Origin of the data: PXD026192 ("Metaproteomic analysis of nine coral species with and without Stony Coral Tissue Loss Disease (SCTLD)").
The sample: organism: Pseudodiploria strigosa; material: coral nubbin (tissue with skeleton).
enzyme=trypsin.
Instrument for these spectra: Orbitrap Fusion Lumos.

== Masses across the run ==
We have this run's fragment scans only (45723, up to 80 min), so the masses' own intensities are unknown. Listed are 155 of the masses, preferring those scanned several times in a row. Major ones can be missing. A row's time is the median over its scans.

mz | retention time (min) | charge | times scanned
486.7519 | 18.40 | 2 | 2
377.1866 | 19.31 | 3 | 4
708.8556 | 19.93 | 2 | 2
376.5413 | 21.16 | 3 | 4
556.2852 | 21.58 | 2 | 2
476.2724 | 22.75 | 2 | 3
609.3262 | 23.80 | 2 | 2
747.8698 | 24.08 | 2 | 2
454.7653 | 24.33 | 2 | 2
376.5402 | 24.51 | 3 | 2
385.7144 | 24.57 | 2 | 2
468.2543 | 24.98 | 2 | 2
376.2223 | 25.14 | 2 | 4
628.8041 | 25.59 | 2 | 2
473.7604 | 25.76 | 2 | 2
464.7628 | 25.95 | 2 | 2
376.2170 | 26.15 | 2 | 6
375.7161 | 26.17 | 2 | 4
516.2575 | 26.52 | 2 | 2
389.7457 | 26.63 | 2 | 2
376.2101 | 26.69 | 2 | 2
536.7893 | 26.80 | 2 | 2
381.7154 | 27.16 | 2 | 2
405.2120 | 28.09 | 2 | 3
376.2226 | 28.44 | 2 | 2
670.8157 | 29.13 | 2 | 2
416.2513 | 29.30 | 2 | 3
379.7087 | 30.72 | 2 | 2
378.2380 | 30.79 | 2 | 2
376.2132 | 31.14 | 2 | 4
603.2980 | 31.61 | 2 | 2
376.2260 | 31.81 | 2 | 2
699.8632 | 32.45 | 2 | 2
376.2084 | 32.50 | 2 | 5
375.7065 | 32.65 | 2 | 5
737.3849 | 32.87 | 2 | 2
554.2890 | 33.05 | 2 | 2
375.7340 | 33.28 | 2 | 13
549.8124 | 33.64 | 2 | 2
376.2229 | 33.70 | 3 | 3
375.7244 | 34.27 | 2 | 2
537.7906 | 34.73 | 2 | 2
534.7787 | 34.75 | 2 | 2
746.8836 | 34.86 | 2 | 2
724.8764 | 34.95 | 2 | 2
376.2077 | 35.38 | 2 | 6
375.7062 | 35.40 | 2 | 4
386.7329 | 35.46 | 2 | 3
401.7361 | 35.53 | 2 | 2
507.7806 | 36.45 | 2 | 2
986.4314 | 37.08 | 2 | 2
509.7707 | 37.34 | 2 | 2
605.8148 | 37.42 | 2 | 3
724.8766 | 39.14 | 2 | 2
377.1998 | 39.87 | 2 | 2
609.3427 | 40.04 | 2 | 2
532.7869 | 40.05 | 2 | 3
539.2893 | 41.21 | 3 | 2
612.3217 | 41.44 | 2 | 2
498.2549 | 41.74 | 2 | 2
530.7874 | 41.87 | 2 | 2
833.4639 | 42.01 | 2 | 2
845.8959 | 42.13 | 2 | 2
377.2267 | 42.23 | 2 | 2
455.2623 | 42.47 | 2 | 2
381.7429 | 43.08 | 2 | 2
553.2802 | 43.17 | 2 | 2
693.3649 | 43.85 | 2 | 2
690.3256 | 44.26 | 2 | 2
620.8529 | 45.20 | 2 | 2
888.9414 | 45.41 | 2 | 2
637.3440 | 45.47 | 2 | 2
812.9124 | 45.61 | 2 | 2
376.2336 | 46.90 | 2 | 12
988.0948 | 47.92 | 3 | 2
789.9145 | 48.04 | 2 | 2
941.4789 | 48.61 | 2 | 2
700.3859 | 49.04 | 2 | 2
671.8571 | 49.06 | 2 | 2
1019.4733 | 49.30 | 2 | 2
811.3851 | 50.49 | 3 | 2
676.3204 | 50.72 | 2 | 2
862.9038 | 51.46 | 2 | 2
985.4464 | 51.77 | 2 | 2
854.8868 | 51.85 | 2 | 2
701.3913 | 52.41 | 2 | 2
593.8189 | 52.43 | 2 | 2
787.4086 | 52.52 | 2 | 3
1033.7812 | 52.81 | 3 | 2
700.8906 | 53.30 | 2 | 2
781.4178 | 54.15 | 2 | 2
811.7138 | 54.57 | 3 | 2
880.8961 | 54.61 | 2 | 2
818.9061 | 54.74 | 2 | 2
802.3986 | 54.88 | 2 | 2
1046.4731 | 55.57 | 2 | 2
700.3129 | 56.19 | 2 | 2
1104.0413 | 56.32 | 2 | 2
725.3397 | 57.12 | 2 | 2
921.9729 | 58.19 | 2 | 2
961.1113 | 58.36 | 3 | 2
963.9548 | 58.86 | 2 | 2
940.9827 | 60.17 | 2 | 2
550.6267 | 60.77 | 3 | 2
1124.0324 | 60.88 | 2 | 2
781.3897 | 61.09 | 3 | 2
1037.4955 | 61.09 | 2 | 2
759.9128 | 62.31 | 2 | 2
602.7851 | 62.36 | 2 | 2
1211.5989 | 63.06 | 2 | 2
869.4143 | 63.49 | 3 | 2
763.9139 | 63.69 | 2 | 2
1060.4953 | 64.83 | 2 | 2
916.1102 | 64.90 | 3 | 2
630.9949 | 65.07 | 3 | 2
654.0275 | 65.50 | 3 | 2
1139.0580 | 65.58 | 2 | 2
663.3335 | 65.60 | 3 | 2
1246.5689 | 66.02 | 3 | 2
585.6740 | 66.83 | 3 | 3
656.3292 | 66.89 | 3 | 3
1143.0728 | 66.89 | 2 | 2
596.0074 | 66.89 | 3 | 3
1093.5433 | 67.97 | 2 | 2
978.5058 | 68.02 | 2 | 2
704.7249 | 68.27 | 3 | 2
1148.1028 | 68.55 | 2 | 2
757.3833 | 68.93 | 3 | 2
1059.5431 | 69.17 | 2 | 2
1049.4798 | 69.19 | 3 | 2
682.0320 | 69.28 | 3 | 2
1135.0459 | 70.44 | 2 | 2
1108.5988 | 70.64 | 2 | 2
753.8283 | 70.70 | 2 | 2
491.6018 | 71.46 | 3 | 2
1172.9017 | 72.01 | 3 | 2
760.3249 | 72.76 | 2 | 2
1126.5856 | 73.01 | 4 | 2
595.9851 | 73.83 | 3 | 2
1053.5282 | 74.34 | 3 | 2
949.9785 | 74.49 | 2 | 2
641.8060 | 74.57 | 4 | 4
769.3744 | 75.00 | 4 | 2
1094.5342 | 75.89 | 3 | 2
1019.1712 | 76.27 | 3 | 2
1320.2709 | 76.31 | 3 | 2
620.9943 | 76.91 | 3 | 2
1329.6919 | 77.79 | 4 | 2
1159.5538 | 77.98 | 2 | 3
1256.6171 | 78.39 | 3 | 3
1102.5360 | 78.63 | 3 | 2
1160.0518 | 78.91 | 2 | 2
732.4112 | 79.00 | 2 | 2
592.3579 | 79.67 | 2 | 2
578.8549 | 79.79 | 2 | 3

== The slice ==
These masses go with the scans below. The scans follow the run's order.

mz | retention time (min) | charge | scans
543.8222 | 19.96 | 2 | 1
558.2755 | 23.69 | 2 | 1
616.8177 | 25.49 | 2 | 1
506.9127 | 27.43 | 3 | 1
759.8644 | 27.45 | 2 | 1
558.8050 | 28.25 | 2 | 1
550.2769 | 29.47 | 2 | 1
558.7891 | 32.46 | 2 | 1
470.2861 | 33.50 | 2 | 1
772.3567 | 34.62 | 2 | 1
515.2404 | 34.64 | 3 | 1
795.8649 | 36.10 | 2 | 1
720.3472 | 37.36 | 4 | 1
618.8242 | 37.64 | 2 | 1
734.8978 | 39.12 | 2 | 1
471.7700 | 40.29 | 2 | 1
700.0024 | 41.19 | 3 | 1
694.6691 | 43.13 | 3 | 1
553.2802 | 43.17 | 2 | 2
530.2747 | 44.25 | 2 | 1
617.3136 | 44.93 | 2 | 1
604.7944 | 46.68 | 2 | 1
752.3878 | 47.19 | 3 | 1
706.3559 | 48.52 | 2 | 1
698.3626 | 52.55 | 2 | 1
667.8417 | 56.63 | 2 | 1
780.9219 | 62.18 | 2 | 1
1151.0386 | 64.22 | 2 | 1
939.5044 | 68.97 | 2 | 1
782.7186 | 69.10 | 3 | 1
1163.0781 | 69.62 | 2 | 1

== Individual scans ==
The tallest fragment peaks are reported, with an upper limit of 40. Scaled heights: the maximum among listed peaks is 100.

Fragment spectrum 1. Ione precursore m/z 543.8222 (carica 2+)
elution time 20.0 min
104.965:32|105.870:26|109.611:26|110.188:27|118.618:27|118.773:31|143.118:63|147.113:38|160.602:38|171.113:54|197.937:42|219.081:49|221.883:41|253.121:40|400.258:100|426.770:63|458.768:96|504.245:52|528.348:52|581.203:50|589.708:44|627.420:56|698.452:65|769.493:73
Interpretation: AVM[Oxidation]AAVKPGVK, probability 0.99
Fragment matches: 400.258 y4, 458.768 y9^2, 769.493 y8, 698.452 y7, 143.118 a2, 426.770 y9-CH4SO^2, 627.420 y6, 171.113 b2, 528.348 y5, 219.081 int(M[Oxidation]A), 147.113 y1

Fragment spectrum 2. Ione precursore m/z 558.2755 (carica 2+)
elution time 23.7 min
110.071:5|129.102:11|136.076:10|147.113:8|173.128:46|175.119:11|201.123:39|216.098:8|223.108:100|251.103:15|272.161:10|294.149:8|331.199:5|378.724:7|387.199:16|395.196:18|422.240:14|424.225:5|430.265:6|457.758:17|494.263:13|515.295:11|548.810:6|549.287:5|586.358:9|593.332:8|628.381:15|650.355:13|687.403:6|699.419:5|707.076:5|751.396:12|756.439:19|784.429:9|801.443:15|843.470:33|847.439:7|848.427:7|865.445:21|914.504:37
Interpretation: SYNTGVVTM[Oxidation]K, probability 0.99
Fragment matches: 223.108 a2, 865.445 y8, 395.196 y3, 251.103 b2, 801.443 y8-CH4SO, 650.355 y6, 494.263 y4, 751.396 y7, 129.102 y1-H2O, 136.076 Imm-Y, 586.358 y6-CH4SO, 294.149 y2, 147.113 y1, 593.332 y5, 848.427 y8-NH3, 847.439 y8-H2O, 687.403 y7-CH4SO, 430.265 y4-CH4SO, 424.225 y8-H2O^2, 331.199 y3-CH4SO

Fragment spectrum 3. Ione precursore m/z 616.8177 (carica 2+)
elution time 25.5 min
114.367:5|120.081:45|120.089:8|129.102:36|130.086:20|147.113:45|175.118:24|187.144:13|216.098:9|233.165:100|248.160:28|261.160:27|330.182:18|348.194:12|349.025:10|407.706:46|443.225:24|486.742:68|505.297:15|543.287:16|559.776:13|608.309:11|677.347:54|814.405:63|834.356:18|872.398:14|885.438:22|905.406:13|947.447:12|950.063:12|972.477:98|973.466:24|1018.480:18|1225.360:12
Interpretation: FISAHGDGSLTK, probability 0.99
Fragment matches: 233.165 a2, 972.477 y10, 486.742 y10^2, 814.405 y8, 677.347 y7, 407.706 y8^2, 120.081 Imm-F, 147.113 y1, 129.102 y1-H2O, 248.160 y2, 261.160 b2, 443.225 y9^2, 885.438 y9, 130.086 y1-NH3, 330.182 b3-H2O, 543.287 y11^2, 505.297 y5, 872.398 b9, 348.194 b3, 608.309 precursor-NH3^2

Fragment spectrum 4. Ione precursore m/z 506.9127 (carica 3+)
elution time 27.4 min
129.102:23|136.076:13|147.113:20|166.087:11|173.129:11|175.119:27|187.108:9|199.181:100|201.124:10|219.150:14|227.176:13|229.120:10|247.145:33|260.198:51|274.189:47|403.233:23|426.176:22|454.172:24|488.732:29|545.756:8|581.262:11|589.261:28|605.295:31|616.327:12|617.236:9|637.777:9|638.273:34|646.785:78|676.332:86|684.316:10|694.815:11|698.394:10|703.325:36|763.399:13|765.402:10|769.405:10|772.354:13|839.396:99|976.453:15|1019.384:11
Interpretation: LIDSNHYASDEVR, probability 0.99
Fragment matches: 199.181 a2, 839.396 y7, 676.332 y6, 646.785 y11^2, 274.189 y2, 703.325 y12^2, 638.273 y11-NH3^2, 605.295 y5, 488.732 y8^2, 589.261 y10^2, 175.119 y1, 454.172 int(DSNH), 403.233 y3, 976.453 y8, 227.176 b2, 136.076 Imm-Y, 694.815 y12-NH3^2, 201.124 int(ID-CO), 229.120 int(ID), 637.777 y11-H2O^2, 545.756 y9^2

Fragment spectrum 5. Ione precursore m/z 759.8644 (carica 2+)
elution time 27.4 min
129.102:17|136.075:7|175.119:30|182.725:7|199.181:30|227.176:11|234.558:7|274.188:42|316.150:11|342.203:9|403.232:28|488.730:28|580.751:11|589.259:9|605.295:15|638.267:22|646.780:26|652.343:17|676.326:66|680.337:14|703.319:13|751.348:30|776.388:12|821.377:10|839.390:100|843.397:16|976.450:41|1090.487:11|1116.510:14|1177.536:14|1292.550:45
The same neutral mass as scan 4, in a different charge state and at about the same time. Recurring here: that scan's y5, y6, y7, y8, y8^2, y10^2, y11^2 and y12^2.
Interpretation: LIDSNHYASDEVR, probability 0.99
Fragment matches: 839.390 y7, 676.326 y6, 1292.550 y11, 274.188 y2, 976.450 y8, 751.348 precursor-NH3^2, 175.119 y1, 199.181 a2, 488.730 y8^2, 403.232 y3, 646.780 y11^2, 638.267 y11-NH3^2, 652.343 a6, 843.397 b7, 605.295 y5, 680.337 b6, 1177.536 y10, 1116.510 b10, 703.319 y12^2, 316.150 int(IDS), 580.751 y10-NH3^2, 1090.487 y9, 227.176 b2, 821.377 y7-H2O, 589.259 y10^2, 342.203 b3, 136.075 Imm-Y

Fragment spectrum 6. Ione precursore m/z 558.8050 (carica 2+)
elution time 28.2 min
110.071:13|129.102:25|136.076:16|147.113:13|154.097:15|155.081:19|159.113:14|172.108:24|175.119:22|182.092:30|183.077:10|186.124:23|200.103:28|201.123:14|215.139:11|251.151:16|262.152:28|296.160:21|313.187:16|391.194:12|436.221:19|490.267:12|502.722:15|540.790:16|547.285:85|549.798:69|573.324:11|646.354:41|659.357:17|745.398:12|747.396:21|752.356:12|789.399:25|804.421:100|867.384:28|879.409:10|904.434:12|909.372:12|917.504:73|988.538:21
Interpretation: QALGTVGVESR, probability 0.99
Fragment matches: 804.421 y8, 547.285 y5, 917.504 y9, 549.798 precursor-H2O^2, 646.354 y6, 182.092 b2-H2O, 200.103 b2, 262.152 y2, 172.108 a2, 175.119 y1, 747.396 y7, 988.538 y10, 296.160 b3-NH3, 313.187 b3, 201.123 int(TV), 391.194 y3, 490.267 y4, 183.077 b2-NH3

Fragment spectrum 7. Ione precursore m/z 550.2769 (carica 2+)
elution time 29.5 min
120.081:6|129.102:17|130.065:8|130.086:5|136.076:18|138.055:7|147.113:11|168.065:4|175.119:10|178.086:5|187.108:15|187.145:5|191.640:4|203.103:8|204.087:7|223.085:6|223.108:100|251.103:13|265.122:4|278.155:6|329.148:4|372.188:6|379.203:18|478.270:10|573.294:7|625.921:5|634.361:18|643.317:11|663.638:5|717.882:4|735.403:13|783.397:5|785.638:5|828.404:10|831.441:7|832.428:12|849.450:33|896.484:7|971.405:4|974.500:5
Relative to scan 2, the neutral mass is about 16.00 Da lighter. Recurring here: that scan's b2 and y1. Shifted by that mass: scan 2's y2 to 278.155, y3 to 379.203, y4 to 478.270, y6 to 634.361, y7 to 735.403.
Interpretation: SYNTGVVTMK, probability 0.99
Fragment matches: 223.108 a2, 849.450 y8, 634.361 y6, 136.076 Imm-Y, 379.203 y3, 129.102 y1-H2O, 735.403 y7, 251.103 b2, 832.428 y8-NH3, 147.113 y1, 478.270 y4, 831.441 y8-H2O, 372.188 int(NTGV), 278.155 y2, 130.086 y1-NH3

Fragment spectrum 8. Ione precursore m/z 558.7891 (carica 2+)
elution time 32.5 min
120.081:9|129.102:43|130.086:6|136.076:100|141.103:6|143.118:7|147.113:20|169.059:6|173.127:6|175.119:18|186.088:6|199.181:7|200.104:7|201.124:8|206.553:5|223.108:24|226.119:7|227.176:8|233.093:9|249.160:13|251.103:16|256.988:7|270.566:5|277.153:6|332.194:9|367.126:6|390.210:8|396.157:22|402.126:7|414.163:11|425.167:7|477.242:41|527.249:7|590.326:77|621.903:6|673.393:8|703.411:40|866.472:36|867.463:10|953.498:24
Interpretation: YSYIISSQR, probability 0.99
Fragment matches: 136.076 Imm-Y, 590.326 y5, 477.242 y4, 703.411 y6, 866.472 y7, 223.108 a2, 953.498 y8, 396.157 b3-H2O, 175.119 y1, 251.103 b2, 249.160 int(YI-CO), 414.163 b3, 233.093 b2-H2O, 201.124 int(IS), 227.176 int(II), 390.210 y3, 199.181 int(II-CO), 527.249 b4, 173.127 int(IS-CO), 277.153 int(YI)

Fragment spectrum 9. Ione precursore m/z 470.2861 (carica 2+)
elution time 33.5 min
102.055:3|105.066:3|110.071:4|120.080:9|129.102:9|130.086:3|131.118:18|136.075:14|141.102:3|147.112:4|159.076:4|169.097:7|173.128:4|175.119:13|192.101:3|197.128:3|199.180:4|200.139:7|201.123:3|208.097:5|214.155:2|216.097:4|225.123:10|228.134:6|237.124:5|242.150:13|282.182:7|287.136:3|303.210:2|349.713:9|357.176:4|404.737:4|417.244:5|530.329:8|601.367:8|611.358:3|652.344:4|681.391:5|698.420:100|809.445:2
Interpretation: IQPALLER, probability 0.98
Fragment matches: 698.420 y6, 175.119 y1, 242.150 b2, 225.123 b2-NH3, 349.713 y6^2, 601.367 y5, 530.329 y4, 282.182 int(PAL), 169.097 int(PA), 681.391 y6-NH3, 417.244 y3, 404.737 y7-H2O^2, 141.102 int(PA-CO), 287.136 y2-NH3, 102.055 Imm-E, 809.445 y7-NH3, 214.155 a2

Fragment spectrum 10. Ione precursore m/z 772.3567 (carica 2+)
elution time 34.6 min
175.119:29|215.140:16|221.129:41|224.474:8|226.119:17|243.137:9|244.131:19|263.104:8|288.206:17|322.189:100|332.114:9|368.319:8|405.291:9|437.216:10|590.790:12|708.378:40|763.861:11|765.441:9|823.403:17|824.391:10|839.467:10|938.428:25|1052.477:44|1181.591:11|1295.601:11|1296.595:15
Interpretation: TFDKNDDGTIDFR, probability 0.99
Fragment matches: 322.189 y2, 1052.477 y9, 221.129 a2, 708.378 y6, 175.119 y1, 938.428 y8, 244.131 int(DK), 823.403 y7, 215.140 int(TI), 1296.595 y11 isotope, 590.790 y10^2, 1295.601 y11, 763.861 precursor-NH3^2, 437.216 y3, 263.104 int(FD)

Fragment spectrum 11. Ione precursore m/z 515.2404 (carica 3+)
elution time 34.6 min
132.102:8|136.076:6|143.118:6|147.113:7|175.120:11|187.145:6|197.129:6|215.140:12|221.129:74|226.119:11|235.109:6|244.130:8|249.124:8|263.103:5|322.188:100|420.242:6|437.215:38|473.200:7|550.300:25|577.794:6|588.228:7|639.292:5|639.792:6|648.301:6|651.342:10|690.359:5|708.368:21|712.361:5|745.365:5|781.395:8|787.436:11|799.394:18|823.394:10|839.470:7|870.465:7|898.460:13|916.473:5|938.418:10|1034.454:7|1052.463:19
The same neutral mass as scan 10, in a different charge state and at about the same time. The peaks in common include scan 10's y1, y2, y3, y6, y7, y8 and y9.
Interpretation: TFDKNDDGTIDFR, probability 0.99
Fragment matches: 322.188 y2, 221.129 a2, 437.215 y3, 550.300 y4, 708.368 y6, 1052.463 y9, 215.140 int(TI), 175.120 y1, 823.394 y7, 651.342 y5, 938.418 y8, 249.124 b2, 244.130 int(DK), 1034.454 y9-H2O, 473.200 int(DKND), 235.109 int(FD-CO), 648.301 y11^2, 197.129 int(TI-H2O), 187.145 int(TI-CO), 639.792 y11-H2O^2 isotope, 690.359 y6-H2O, 639.292 y11-H2O^2, 263.103 int(FD)

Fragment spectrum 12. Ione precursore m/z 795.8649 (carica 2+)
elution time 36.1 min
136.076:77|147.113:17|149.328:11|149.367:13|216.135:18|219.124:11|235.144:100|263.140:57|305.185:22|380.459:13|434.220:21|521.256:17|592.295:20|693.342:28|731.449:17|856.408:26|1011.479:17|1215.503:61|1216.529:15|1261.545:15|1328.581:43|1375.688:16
Interpretation: YVIDDEYTASEGTK, probability 0.99
Fragment matches: 235.144 a2, 136.076 Imm-Y, 1215.503 y11, 263.140 b2, 1328.581 y12, 693.342 y7, 856.408 y8, 305.185 y3, 434.220 y4, 592.295 y6, 521.256 y5, 147.113 y1

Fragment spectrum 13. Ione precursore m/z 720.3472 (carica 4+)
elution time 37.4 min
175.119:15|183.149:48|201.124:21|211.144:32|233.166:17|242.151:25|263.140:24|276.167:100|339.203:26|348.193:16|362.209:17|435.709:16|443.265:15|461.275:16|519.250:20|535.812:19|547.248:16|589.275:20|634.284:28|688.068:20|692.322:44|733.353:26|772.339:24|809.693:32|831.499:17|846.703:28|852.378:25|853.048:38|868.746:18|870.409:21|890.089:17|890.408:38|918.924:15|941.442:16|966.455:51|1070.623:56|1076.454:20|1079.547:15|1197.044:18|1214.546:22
Interpretation: LPLQIEDASRPETDDEQAHVN[Deamidated]QDTR, probability 0.90
Fragment matches: 276.167 y2, 183.149 a2, 809.693 y21^3, 211.144 b2, 634.284 y5, 339.203 int(PLQ), 733.353 y6, 852.378 y22^3, 870.409 y7, 519.250 y4, 890.089 y23^3, 435.709 y7^2, 941.442 y8, 175.119 y1

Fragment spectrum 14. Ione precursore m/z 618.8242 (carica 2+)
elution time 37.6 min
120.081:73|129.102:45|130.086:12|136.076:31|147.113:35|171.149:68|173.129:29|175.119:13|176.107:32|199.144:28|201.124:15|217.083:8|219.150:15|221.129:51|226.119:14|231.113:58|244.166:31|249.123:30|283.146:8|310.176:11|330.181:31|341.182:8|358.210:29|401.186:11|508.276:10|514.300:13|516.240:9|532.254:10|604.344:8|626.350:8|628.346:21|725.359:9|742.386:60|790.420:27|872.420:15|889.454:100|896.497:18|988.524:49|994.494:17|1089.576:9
Interpretation: FTVFNNGVNPK, probability 0.99
Fragment matches: 889.454 y8, 120.081 Imm-F, 742.386 y7, 231.113 b2-H2O, 221.129 a2, 988.524 y9, 129.102 y1-H2O, 147.113 y1, 330.181 b3-H2O, 244.166 y2, 249.123 b2, 358.210 y3, 173.129 int(TV-CO), 628.346 y6, 201.124 int(TV), 872.420 y8-NH3, 514.300 y5, 130.086 y1-NH3, 1089.576 y10, 725.359 y7-NH3, 341.182 y3-NH3

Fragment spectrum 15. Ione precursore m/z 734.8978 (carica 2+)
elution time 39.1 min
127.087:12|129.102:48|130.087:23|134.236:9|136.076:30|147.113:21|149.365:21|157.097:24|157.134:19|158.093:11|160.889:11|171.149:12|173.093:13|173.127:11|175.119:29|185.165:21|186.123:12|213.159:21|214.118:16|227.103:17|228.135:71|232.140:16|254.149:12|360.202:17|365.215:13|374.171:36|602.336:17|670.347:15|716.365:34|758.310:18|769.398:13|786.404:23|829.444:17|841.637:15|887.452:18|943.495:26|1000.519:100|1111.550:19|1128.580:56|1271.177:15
Interpretation: GVALQGNINLEQGR, probability 0.99
Fragment matches: 1000.519 y9, 228.135 b3, 1128.580 y10, 129.102 a2, 716.365 y6, 175.119 y1, 943.495 y8, 157.097 b2, 1111.550 y10-NH3, 829.444 y7, 360.202 y3, 232.140 y2, 158.093 y1-NH3

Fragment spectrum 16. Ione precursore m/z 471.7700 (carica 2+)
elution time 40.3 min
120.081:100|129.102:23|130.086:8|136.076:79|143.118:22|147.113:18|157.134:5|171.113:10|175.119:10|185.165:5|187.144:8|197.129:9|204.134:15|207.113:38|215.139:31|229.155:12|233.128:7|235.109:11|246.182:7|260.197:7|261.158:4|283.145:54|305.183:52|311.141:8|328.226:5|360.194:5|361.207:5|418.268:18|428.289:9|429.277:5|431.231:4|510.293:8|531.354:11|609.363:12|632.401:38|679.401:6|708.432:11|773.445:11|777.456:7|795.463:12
Interpretation: FYTLITGK, probability 0.99
Fragment matches: 120.081 Imm-F, 136.076 Imm-Y, 283.145 a2, 305.183 y3, 632.401 y6, 215.139 int(TL), 129.102 y1-H2O, 418.268 y4, 147.113 y1, 204.134 y2, 795.463 y7, 531.354 y5, 197.129 int(TL-H2O), 130.086 y1-NH3, 311.141 b2, 187.144 int(TL-CO), 777.456 y7-H2O, 328.226 int(TLI)

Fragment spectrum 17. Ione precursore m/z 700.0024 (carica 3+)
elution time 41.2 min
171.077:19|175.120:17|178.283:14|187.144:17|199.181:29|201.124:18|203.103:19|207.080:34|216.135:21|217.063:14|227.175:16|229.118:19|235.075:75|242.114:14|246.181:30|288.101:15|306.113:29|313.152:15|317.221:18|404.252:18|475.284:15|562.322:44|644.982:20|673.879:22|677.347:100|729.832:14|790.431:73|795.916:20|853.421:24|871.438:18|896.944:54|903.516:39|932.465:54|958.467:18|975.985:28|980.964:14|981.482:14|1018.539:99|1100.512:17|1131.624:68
Interpretation: M[Oxidation]SASDEDSKIDLLDSASAVK, probability 0.99
Fragment matches: 677.347 y7, 1018.539 y10, 235.075 b2, 790.431 y8, 1131.624 y11, 896.944 y17^2, 932.465 y18^2, 562.322 y6, 903.516 y9, 207.080 a2, 246.181 y2, 306.113 b3, 199.181 int(LL-CO), 975.985 y19^2, 853.421 y16^2, 673.879 y13^2, 216.135 int(SK), 795.916 y15^2, 171.077 b2-CH4SO, 229.118 int(ID), 404.252 y4, 201.124 int(ID-CO), 317.221 y3, 227.175 int(LL), 475.284 y5, 288.101 b3-H2O, 217.063 b2-H2O, 242.114 b3-CH4SO

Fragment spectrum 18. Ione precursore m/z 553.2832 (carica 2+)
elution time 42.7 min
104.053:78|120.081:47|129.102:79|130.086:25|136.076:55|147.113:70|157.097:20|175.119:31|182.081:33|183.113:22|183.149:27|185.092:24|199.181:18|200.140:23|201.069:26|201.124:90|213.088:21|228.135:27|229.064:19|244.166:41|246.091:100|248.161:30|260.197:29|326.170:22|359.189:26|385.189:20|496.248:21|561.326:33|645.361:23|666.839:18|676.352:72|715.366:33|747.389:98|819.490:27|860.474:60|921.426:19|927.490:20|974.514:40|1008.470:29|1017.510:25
Interpretation: MNLADALETK, probability 0.99
Fragment matches: 246.091 b2, 747.389 y7, 129.102 y1-H2O, 104.053 Imm-M, 676.352 y6, 147.113 y1, 860.474 y8, 974.514 y9, 561.326 y5, 248.161 y2, 228.135 int(NL), 359.189 y3-H2O, 130.086 y1-NH3, 200.140 int(NL-CO), 229.064 b2-NH3

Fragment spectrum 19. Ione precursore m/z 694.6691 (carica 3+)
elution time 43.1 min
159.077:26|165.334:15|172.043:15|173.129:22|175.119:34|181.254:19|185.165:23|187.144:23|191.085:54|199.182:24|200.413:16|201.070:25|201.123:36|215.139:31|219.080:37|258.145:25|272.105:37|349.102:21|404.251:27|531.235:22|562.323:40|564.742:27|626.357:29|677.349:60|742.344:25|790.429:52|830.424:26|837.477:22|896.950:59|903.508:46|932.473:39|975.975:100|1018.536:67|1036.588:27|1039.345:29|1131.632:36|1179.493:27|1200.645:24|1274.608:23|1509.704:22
Relative to scan 17, the neutral mass is about 16.00 Da lighter. Shared peaks include that scan's y7, y8, y9, y10, y11, y17^2, y18^2 and y19^2. Moved by the same mass: that scan's b2 to 219.080.
Interpretation: MSASDEDSKIDLLDSASAVK, probability 0.99
Fragment matches: 975.975 y19^2, 1018.536 y10, 677.349 y7, 896.950 y17^2, 191.085 a2, 790.429 y8, 903.508 y9, 562.323 y6, 932.473 y18^2, 219.080 b2, 272.105 b3-H2O, 1131.632 y11, 1179.493 b11, 404.251 y4, 159.077 int(SA), 258.145 int(SAV), 201.070 b2-H2O

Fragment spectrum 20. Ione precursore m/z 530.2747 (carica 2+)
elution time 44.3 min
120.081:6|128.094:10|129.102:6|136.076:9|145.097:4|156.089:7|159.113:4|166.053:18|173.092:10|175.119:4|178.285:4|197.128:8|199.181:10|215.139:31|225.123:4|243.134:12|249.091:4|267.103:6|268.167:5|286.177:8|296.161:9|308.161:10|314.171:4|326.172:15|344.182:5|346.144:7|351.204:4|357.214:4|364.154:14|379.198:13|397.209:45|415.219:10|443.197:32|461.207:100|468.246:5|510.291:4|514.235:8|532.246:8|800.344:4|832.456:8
Interpretation: EITALAPPTM[Oxidation], probability 0.99
Fragment matches: 461.207 y4, 397.209 b4-H2O, 443.197 y4-H2O, 215.139 a2, 166.053 y1, 326.172 b3-H2O, 364.154 y3, 243.134 b2, 415.219 b4, 173.092 int(TA), 296.161 int(PPT), 286.177 int(ITA), 532.246 y5, 514.235 y5-H2O, 346.144 y3-H2O, 267.103 y2, 468.246 y5-CH4SO, 268.167 int(ITA-H2O), 344.182 b3, 249.091 y2-H2O, 145.097 int(TA-CO), 357.214 int(TALA), 225.123 b2-H2O, 510.291 b5-H2O

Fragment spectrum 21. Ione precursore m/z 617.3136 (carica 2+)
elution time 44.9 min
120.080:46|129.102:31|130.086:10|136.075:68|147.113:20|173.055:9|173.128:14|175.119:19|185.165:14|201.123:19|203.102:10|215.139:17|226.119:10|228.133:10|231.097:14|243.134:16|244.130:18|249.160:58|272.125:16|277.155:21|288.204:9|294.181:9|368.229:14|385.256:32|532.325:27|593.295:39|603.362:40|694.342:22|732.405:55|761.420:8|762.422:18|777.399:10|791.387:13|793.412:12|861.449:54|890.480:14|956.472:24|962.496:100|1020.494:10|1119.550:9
Interpretation: DGVTEEAFPLR, probability 0.99
Fragment matches: 962.496 y8, 732.405 y6, 861.449 y7, 120.080 Imm-F, 603.362 y5, 385.256 y3, 532.325 y4, 175.119 y1, 201.123 int(VT), 244.130 a3, 272.125 b3, 173.128 int(VT-CO), 231.097 int(TE), 368.229 y3-NH3, 203.102 int(TE-CO), 288.204 y2, 173.055 b2

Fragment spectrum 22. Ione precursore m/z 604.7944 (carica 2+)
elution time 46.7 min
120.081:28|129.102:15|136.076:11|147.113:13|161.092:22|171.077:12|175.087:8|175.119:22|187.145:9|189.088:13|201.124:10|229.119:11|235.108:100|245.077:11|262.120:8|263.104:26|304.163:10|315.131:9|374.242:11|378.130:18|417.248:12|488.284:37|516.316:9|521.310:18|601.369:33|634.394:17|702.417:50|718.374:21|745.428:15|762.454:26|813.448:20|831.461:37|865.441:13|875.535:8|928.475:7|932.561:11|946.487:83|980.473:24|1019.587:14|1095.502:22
Interpretation: DFDETLALER, probability 0.99
Fragment matches: 235.108 a2, 946.487 y8, 702.417 y6, 488.284 y4, 831.461 y7, 601.369 y5, 120.081 Imm-F, 263.104 b2, 175.119 y1, 813.448 y7-H2O, 378.130 b3, 417.248 y3, 245.077 int(DE), 304.163 y2, 928.475 y8-H2O

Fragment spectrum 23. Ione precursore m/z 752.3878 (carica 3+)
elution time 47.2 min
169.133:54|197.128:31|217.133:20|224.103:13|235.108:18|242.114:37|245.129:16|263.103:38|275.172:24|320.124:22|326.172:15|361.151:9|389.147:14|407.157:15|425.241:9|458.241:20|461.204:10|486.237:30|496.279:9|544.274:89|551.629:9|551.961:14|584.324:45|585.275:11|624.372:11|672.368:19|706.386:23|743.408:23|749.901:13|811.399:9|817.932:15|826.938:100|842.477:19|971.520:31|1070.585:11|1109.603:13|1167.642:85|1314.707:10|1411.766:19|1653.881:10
Interpretation: FDGSPVPGSPFPVEVAKPGDAGK, probability 0.99
Fragment matches: 826.938 y17^2, 544.274 y6, 1167.642 y12, 169.133 int(PV-CO), 584.324 y12^2, 263.103 b2, 242.114 int(GSP), 971.520 y10, 197.128 int(PV), 486.237 int(PGSPF), 275.172 y3, 743.408 y8, 706.386 y14^2, 320.124 b3, 217.133 int(PF-CO), 672.368 y7, 842.477 y9, 1411.766 y14, 235.108 a2, 245.129 int(PF), 326.172 int(PVE), 407.157 b4, 817.932 y17-H2O^2, 389.147 b4-H2O, 749.901 y15^2, 224.103 int(GSP-H2O), 624.372 int(PVEVAK), 1070.585 y11, 585.275 b6-H2O, 1314.707 y13, 425.241 int(PVEV), 496.279 int(PVEVA)

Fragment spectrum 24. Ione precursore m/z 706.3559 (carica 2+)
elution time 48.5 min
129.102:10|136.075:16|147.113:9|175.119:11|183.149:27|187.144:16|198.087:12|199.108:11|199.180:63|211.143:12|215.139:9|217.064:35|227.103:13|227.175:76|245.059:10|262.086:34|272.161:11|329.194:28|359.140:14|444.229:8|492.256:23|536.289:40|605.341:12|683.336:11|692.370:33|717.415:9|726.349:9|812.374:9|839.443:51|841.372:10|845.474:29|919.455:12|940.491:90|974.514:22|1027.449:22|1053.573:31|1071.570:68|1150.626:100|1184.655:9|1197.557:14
Interpretation: M[Oxidation]NPITFSIYPGR, probability 0.99
Fragment matches: 1150.626 y10, 940.491 y8, 839.443 y7, 262.086 b2, 692.370 y6, 1053.573 y9, 329.194 y3, 183.149 int(PI-CO), 492.256 y4, 136.075 Imm-Y, 187.144 int(IT-CO), 359.140 b3, 198.087 b2-CH4SO, 211.143 int(PI), 605.341 y5, 175.119 y1, 245.059 b2-NH3, 215.139 int(IT)

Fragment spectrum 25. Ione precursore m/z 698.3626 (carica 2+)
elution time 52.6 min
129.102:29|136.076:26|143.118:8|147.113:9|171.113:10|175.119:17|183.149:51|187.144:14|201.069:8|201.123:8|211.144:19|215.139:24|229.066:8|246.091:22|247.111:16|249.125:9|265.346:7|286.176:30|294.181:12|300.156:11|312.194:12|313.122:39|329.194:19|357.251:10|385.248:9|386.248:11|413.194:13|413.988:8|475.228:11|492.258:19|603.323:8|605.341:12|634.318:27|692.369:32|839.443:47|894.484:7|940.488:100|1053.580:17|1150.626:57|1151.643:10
Compared with scan 24, this peptide measures about 15.99 Da lighter. Shared peaks include scan 24's y3, y4, y5, y6, y7, y8, y9 and y10.
Interpretation: MNPITFSIYPGR, probability 0.99
Fragment matches: 940.488 y8, 1150.626 y10, 183.149 int(PI-CO), 839.443 y7, 692.369 y6, 136.076 Imm-Y, 215.139 int(IT), 246.091 b2, 492.258 y4, 211.144 int(PI), 329.194 y3, 1053.580 y9, 175.119 y1, 187.144 int(IT-CO), 605.341 y5, 312.194 int(PIT), 294.181 int(PIT-H2O), 475.228 y4-NH3, 249.125 int(TF), 201.123 int(SI), 229.066 b2-NH3

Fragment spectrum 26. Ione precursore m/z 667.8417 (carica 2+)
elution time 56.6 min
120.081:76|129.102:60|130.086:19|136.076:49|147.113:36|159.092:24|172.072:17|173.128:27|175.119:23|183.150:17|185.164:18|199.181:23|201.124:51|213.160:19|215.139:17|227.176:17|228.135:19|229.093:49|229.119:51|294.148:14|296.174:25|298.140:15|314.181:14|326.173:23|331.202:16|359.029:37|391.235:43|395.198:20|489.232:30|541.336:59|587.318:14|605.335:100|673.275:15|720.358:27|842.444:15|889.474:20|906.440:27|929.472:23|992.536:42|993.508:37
Interpretation: IDLSWDPLTM[Oxidation]K, probability 0.99
Fragment matches: 605.335 y5, 129.102 y1-H2O, 541.336 y5-CH4SO, 229.119 b2, 201.124 a2, 147.113 y1, 720.358 y6, 906.440 y7, 159.092 Imm-W, 326.173 int(DPL), 929.472 y8-CH4SO, 395.198 y3, 130.086 y1-NH3, 842.444 y7-CH4SO, 587.318 y5-H2O, 294.148 y2

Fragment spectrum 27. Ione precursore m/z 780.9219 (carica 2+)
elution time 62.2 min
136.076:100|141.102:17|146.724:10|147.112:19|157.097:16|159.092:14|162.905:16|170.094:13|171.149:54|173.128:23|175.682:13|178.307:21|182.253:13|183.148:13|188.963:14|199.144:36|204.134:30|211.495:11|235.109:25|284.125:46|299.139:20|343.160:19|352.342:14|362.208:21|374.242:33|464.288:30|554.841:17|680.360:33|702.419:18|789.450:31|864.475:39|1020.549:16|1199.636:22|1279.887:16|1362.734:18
Interpretation: VVYATYALSEFLGK, probability 0.99
Fragment matches: 136.076 Imm-Y, 171.149 a2, 864.475 y8, 199.144 b2, 680.360 y6, 464.288 y4, 204.134 y2, 235.109 int(YA), 1199.636 y11, 362.208 b3, 147.112 y1

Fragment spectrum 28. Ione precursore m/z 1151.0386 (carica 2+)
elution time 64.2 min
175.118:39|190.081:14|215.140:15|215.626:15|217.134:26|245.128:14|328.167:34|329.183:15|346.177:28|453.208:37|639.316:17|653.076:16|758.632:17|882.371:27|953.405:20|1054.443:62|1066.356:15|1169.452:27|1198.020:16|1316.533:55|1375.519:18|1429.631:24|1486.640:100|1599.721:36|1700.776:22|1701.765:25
Interpretation: IGGEPFTLGLFDTAGQEDYDR, probability 0.99
Fragment matches: 1486.640 y13, 1054.443 y9, 1316.533 y11, 175.118 y1, 453.208 y3, 1599.721 y14, 328.167 int(PFT-H2O), 346.177 int(PFT), 1169.452 y10, 217.134 int(PF-CO), 1701.765 y15 isotope, 1429.631 y12, 1700.776 y15, 953.405 y8, 215.140 int(TL), 245.128 int(PF)

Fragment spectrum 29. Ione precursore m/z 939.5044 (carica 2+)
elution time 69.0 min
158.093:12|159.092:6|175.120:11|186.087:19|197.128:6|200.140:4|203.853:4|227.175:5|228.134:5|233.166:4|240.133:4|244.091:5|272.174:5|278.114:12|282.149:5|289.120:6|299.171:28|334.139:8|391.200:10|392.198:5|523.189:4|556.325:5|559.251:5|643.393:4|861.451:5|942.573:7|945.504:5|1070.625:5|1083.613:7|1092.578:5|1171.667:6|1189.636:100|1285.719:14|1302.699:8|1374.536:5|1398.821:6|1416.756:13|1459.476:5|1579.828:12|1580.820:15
Interpretation: NALYNIPFFLENLGPR, probability 0.99
Fragment matches: 1189.636 y10, 299.171 b3, 186.087 b2, 1580.820 y13 isotope, 1285.719 y11-NH3, 1416.756 y12, 278.114 int(YN), 158.093 a2, 1579.828 y13, 175.120 y1, 391.200 int(LYN), 1302.699 y11, 392.198 int(PFF), 559.251 b5-NH3, 272.174 y2, 556.325 y5, 945.504 y8, 282.149 b3-NH3, 1092.578 y9, 244.091 int(EN), 228.134 int(NI), 200.140 int(NI-CO)

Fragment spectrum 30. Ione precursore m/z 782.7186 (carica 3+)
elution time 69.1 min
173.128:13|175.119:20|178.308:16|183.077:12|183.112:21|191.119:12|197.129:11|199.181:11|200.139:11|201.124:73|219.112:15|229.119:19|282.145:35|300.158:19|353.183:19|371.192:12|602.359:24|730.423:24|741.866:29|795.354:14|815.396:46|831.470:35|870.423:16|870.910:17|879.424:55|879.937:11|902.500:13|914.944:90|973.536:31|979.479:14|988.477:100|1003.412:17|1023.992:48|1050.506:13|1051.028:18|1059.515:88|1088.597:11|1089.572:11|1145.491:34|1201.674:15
Interpretation: EVAAFAQFGSDLDAATQSLLNR with a sodium ion in place of a proton (+21.982 Da); the site is not settled, probability 0.90
Fragment matches: 988.477 y18^2, 914.944 y17^2, 1059.515 y20^2, 201.124 a2, 879.424 y16^2, 1023.992 y19^2, 815.396 y15^2, 282.145 b3-H2O, 831.470 y7, 1145.491 b11, 973.536 y9, 741.866 y14^2, 602.359 y5, 730.423 y6, 175.119 y1, 353.183 b4-H2O, 300.158 b3, 229.119 b2, 870.910 y16-NH3^2, 870.423 y16-H2O^2, 219.112 int(AF), 979.479 y18-H2O^2, 902.500 y8, 1050.506 y20-H2O^2, 191.119 int(AF-CO), 371.192 b4

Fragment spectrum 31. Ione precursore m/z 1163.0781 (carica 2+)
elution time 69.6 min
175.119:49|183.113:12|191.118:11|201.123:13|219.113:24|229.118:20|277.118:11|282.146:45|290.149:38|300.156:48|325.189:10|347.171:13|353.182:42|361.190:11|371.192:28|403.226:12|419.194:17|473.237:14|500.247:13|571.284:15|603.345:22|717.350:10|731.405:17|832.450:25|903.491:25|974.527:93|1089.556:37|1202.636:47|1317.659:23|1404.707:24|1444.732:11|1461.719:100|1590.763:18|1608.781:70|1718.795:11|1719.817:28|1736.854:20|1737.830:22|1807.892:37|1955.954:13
Compared with scan 30, this peptide measures about 20.99 Da lighter. Shared peaks include scan 30's b2, b3, b4 and y1.
Interpretation: EVAAFAQFGSDLDAATQSLLN[Deamidated]R, probability 0.99
Fragment matches: 1461.719 y14, 974.527 y9, 1608.781 y15, 175.119 y1, 300.156 b3, 1202.636 y11, 282.146 b3-H2O, 353.182 b4-H2O, 290.149 y2, 1807.892 y17, 1089.556 y10, 1719.817 y16-NH3, 371.192 b4, 903.491 y8, 832.450 y7, 219.113 int(AF), 1404.707 y13, 1317.659 y12, 603.345 y5, 229.118 b2, 1736.854 y16, 1590.763 y15-H2O, 731.405 y6, 571.284 b6-H2O, 500.247 b5-H2O, 347.171 int(FAQ), 201.123 a2, 403.226 y3, 361.190 int(AAFA), 191.118 int(AF-CO), 717.350 b7

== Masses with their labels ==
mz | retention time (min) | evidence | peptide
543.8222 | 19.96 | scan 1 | AVM[Oxidation]AAVKPGVK
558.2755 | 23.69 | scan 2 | SYNTGVVTM[Oxidation]K
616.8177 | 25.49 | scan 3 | FISAHGDGSLTK
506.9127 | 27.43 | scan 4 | LIDSNHYASDEVR
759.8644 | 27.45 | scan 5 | LIDSNHYASDEVR
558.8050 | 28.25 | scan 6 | QALGTVGVESR
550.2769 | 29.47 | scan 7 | SYNTGVVTMK
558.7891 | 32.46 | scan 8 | YSYIISSQR
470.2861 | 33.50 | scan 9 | IQPALLER
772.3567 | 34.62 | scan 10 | TFDKNDDGTIDFR
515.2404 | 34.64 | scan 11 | TFDKNDDGTIDFR
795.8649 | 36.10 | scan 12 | YVIDDEYTASEGTK
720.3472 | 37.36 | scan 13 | LPLQIEDASRPETDDEQAHVN[Deamidated]QDTR
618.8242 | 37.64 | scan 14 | FTVFNNGVNPK
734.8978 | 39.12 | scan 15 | GVALQGNINLEQGR
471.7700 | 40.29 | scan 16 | FYTLITGK
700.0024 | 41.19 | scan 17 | M[Oxidation]SASDEDSKIDLLDSASAVK
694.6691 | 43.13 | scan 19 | MSASDEDSKIDLLDSASAVK
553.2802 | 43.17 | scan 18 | MNLADALETK
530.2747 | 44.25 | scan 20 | EITALAPPTM[Oxidation]
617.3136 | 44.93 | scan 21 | DGVTEEAFPLR
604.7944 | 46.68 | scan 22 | DFDETLALER
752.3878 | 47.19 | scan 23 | FDGSPVPGSPFPVEVAKPGDAGK
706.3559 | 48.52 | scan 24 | M[Oxidation]NPITFSIYPGR
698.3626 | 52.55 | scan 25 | MNPITFSIYPGR
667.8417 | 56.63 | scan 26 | IDLSWDPLTM[Oxidation]K
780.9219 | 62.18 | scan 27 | VVYATYALSEFLGK
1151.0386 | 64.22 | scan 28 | IGGEPFTLGLFDTAGQEDYDR
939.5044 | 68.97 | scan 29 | NALYNIPFFLENLGPR
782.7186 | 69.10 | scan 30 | EVAAFAQFGSDLDAATQSLLNR, carrying a sodium ion in place of a proton (+21.982 Da) at an undetermined site
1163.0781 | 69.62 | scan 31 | EVAAFAQFGSDLDAATQSLLN[Deamidated]R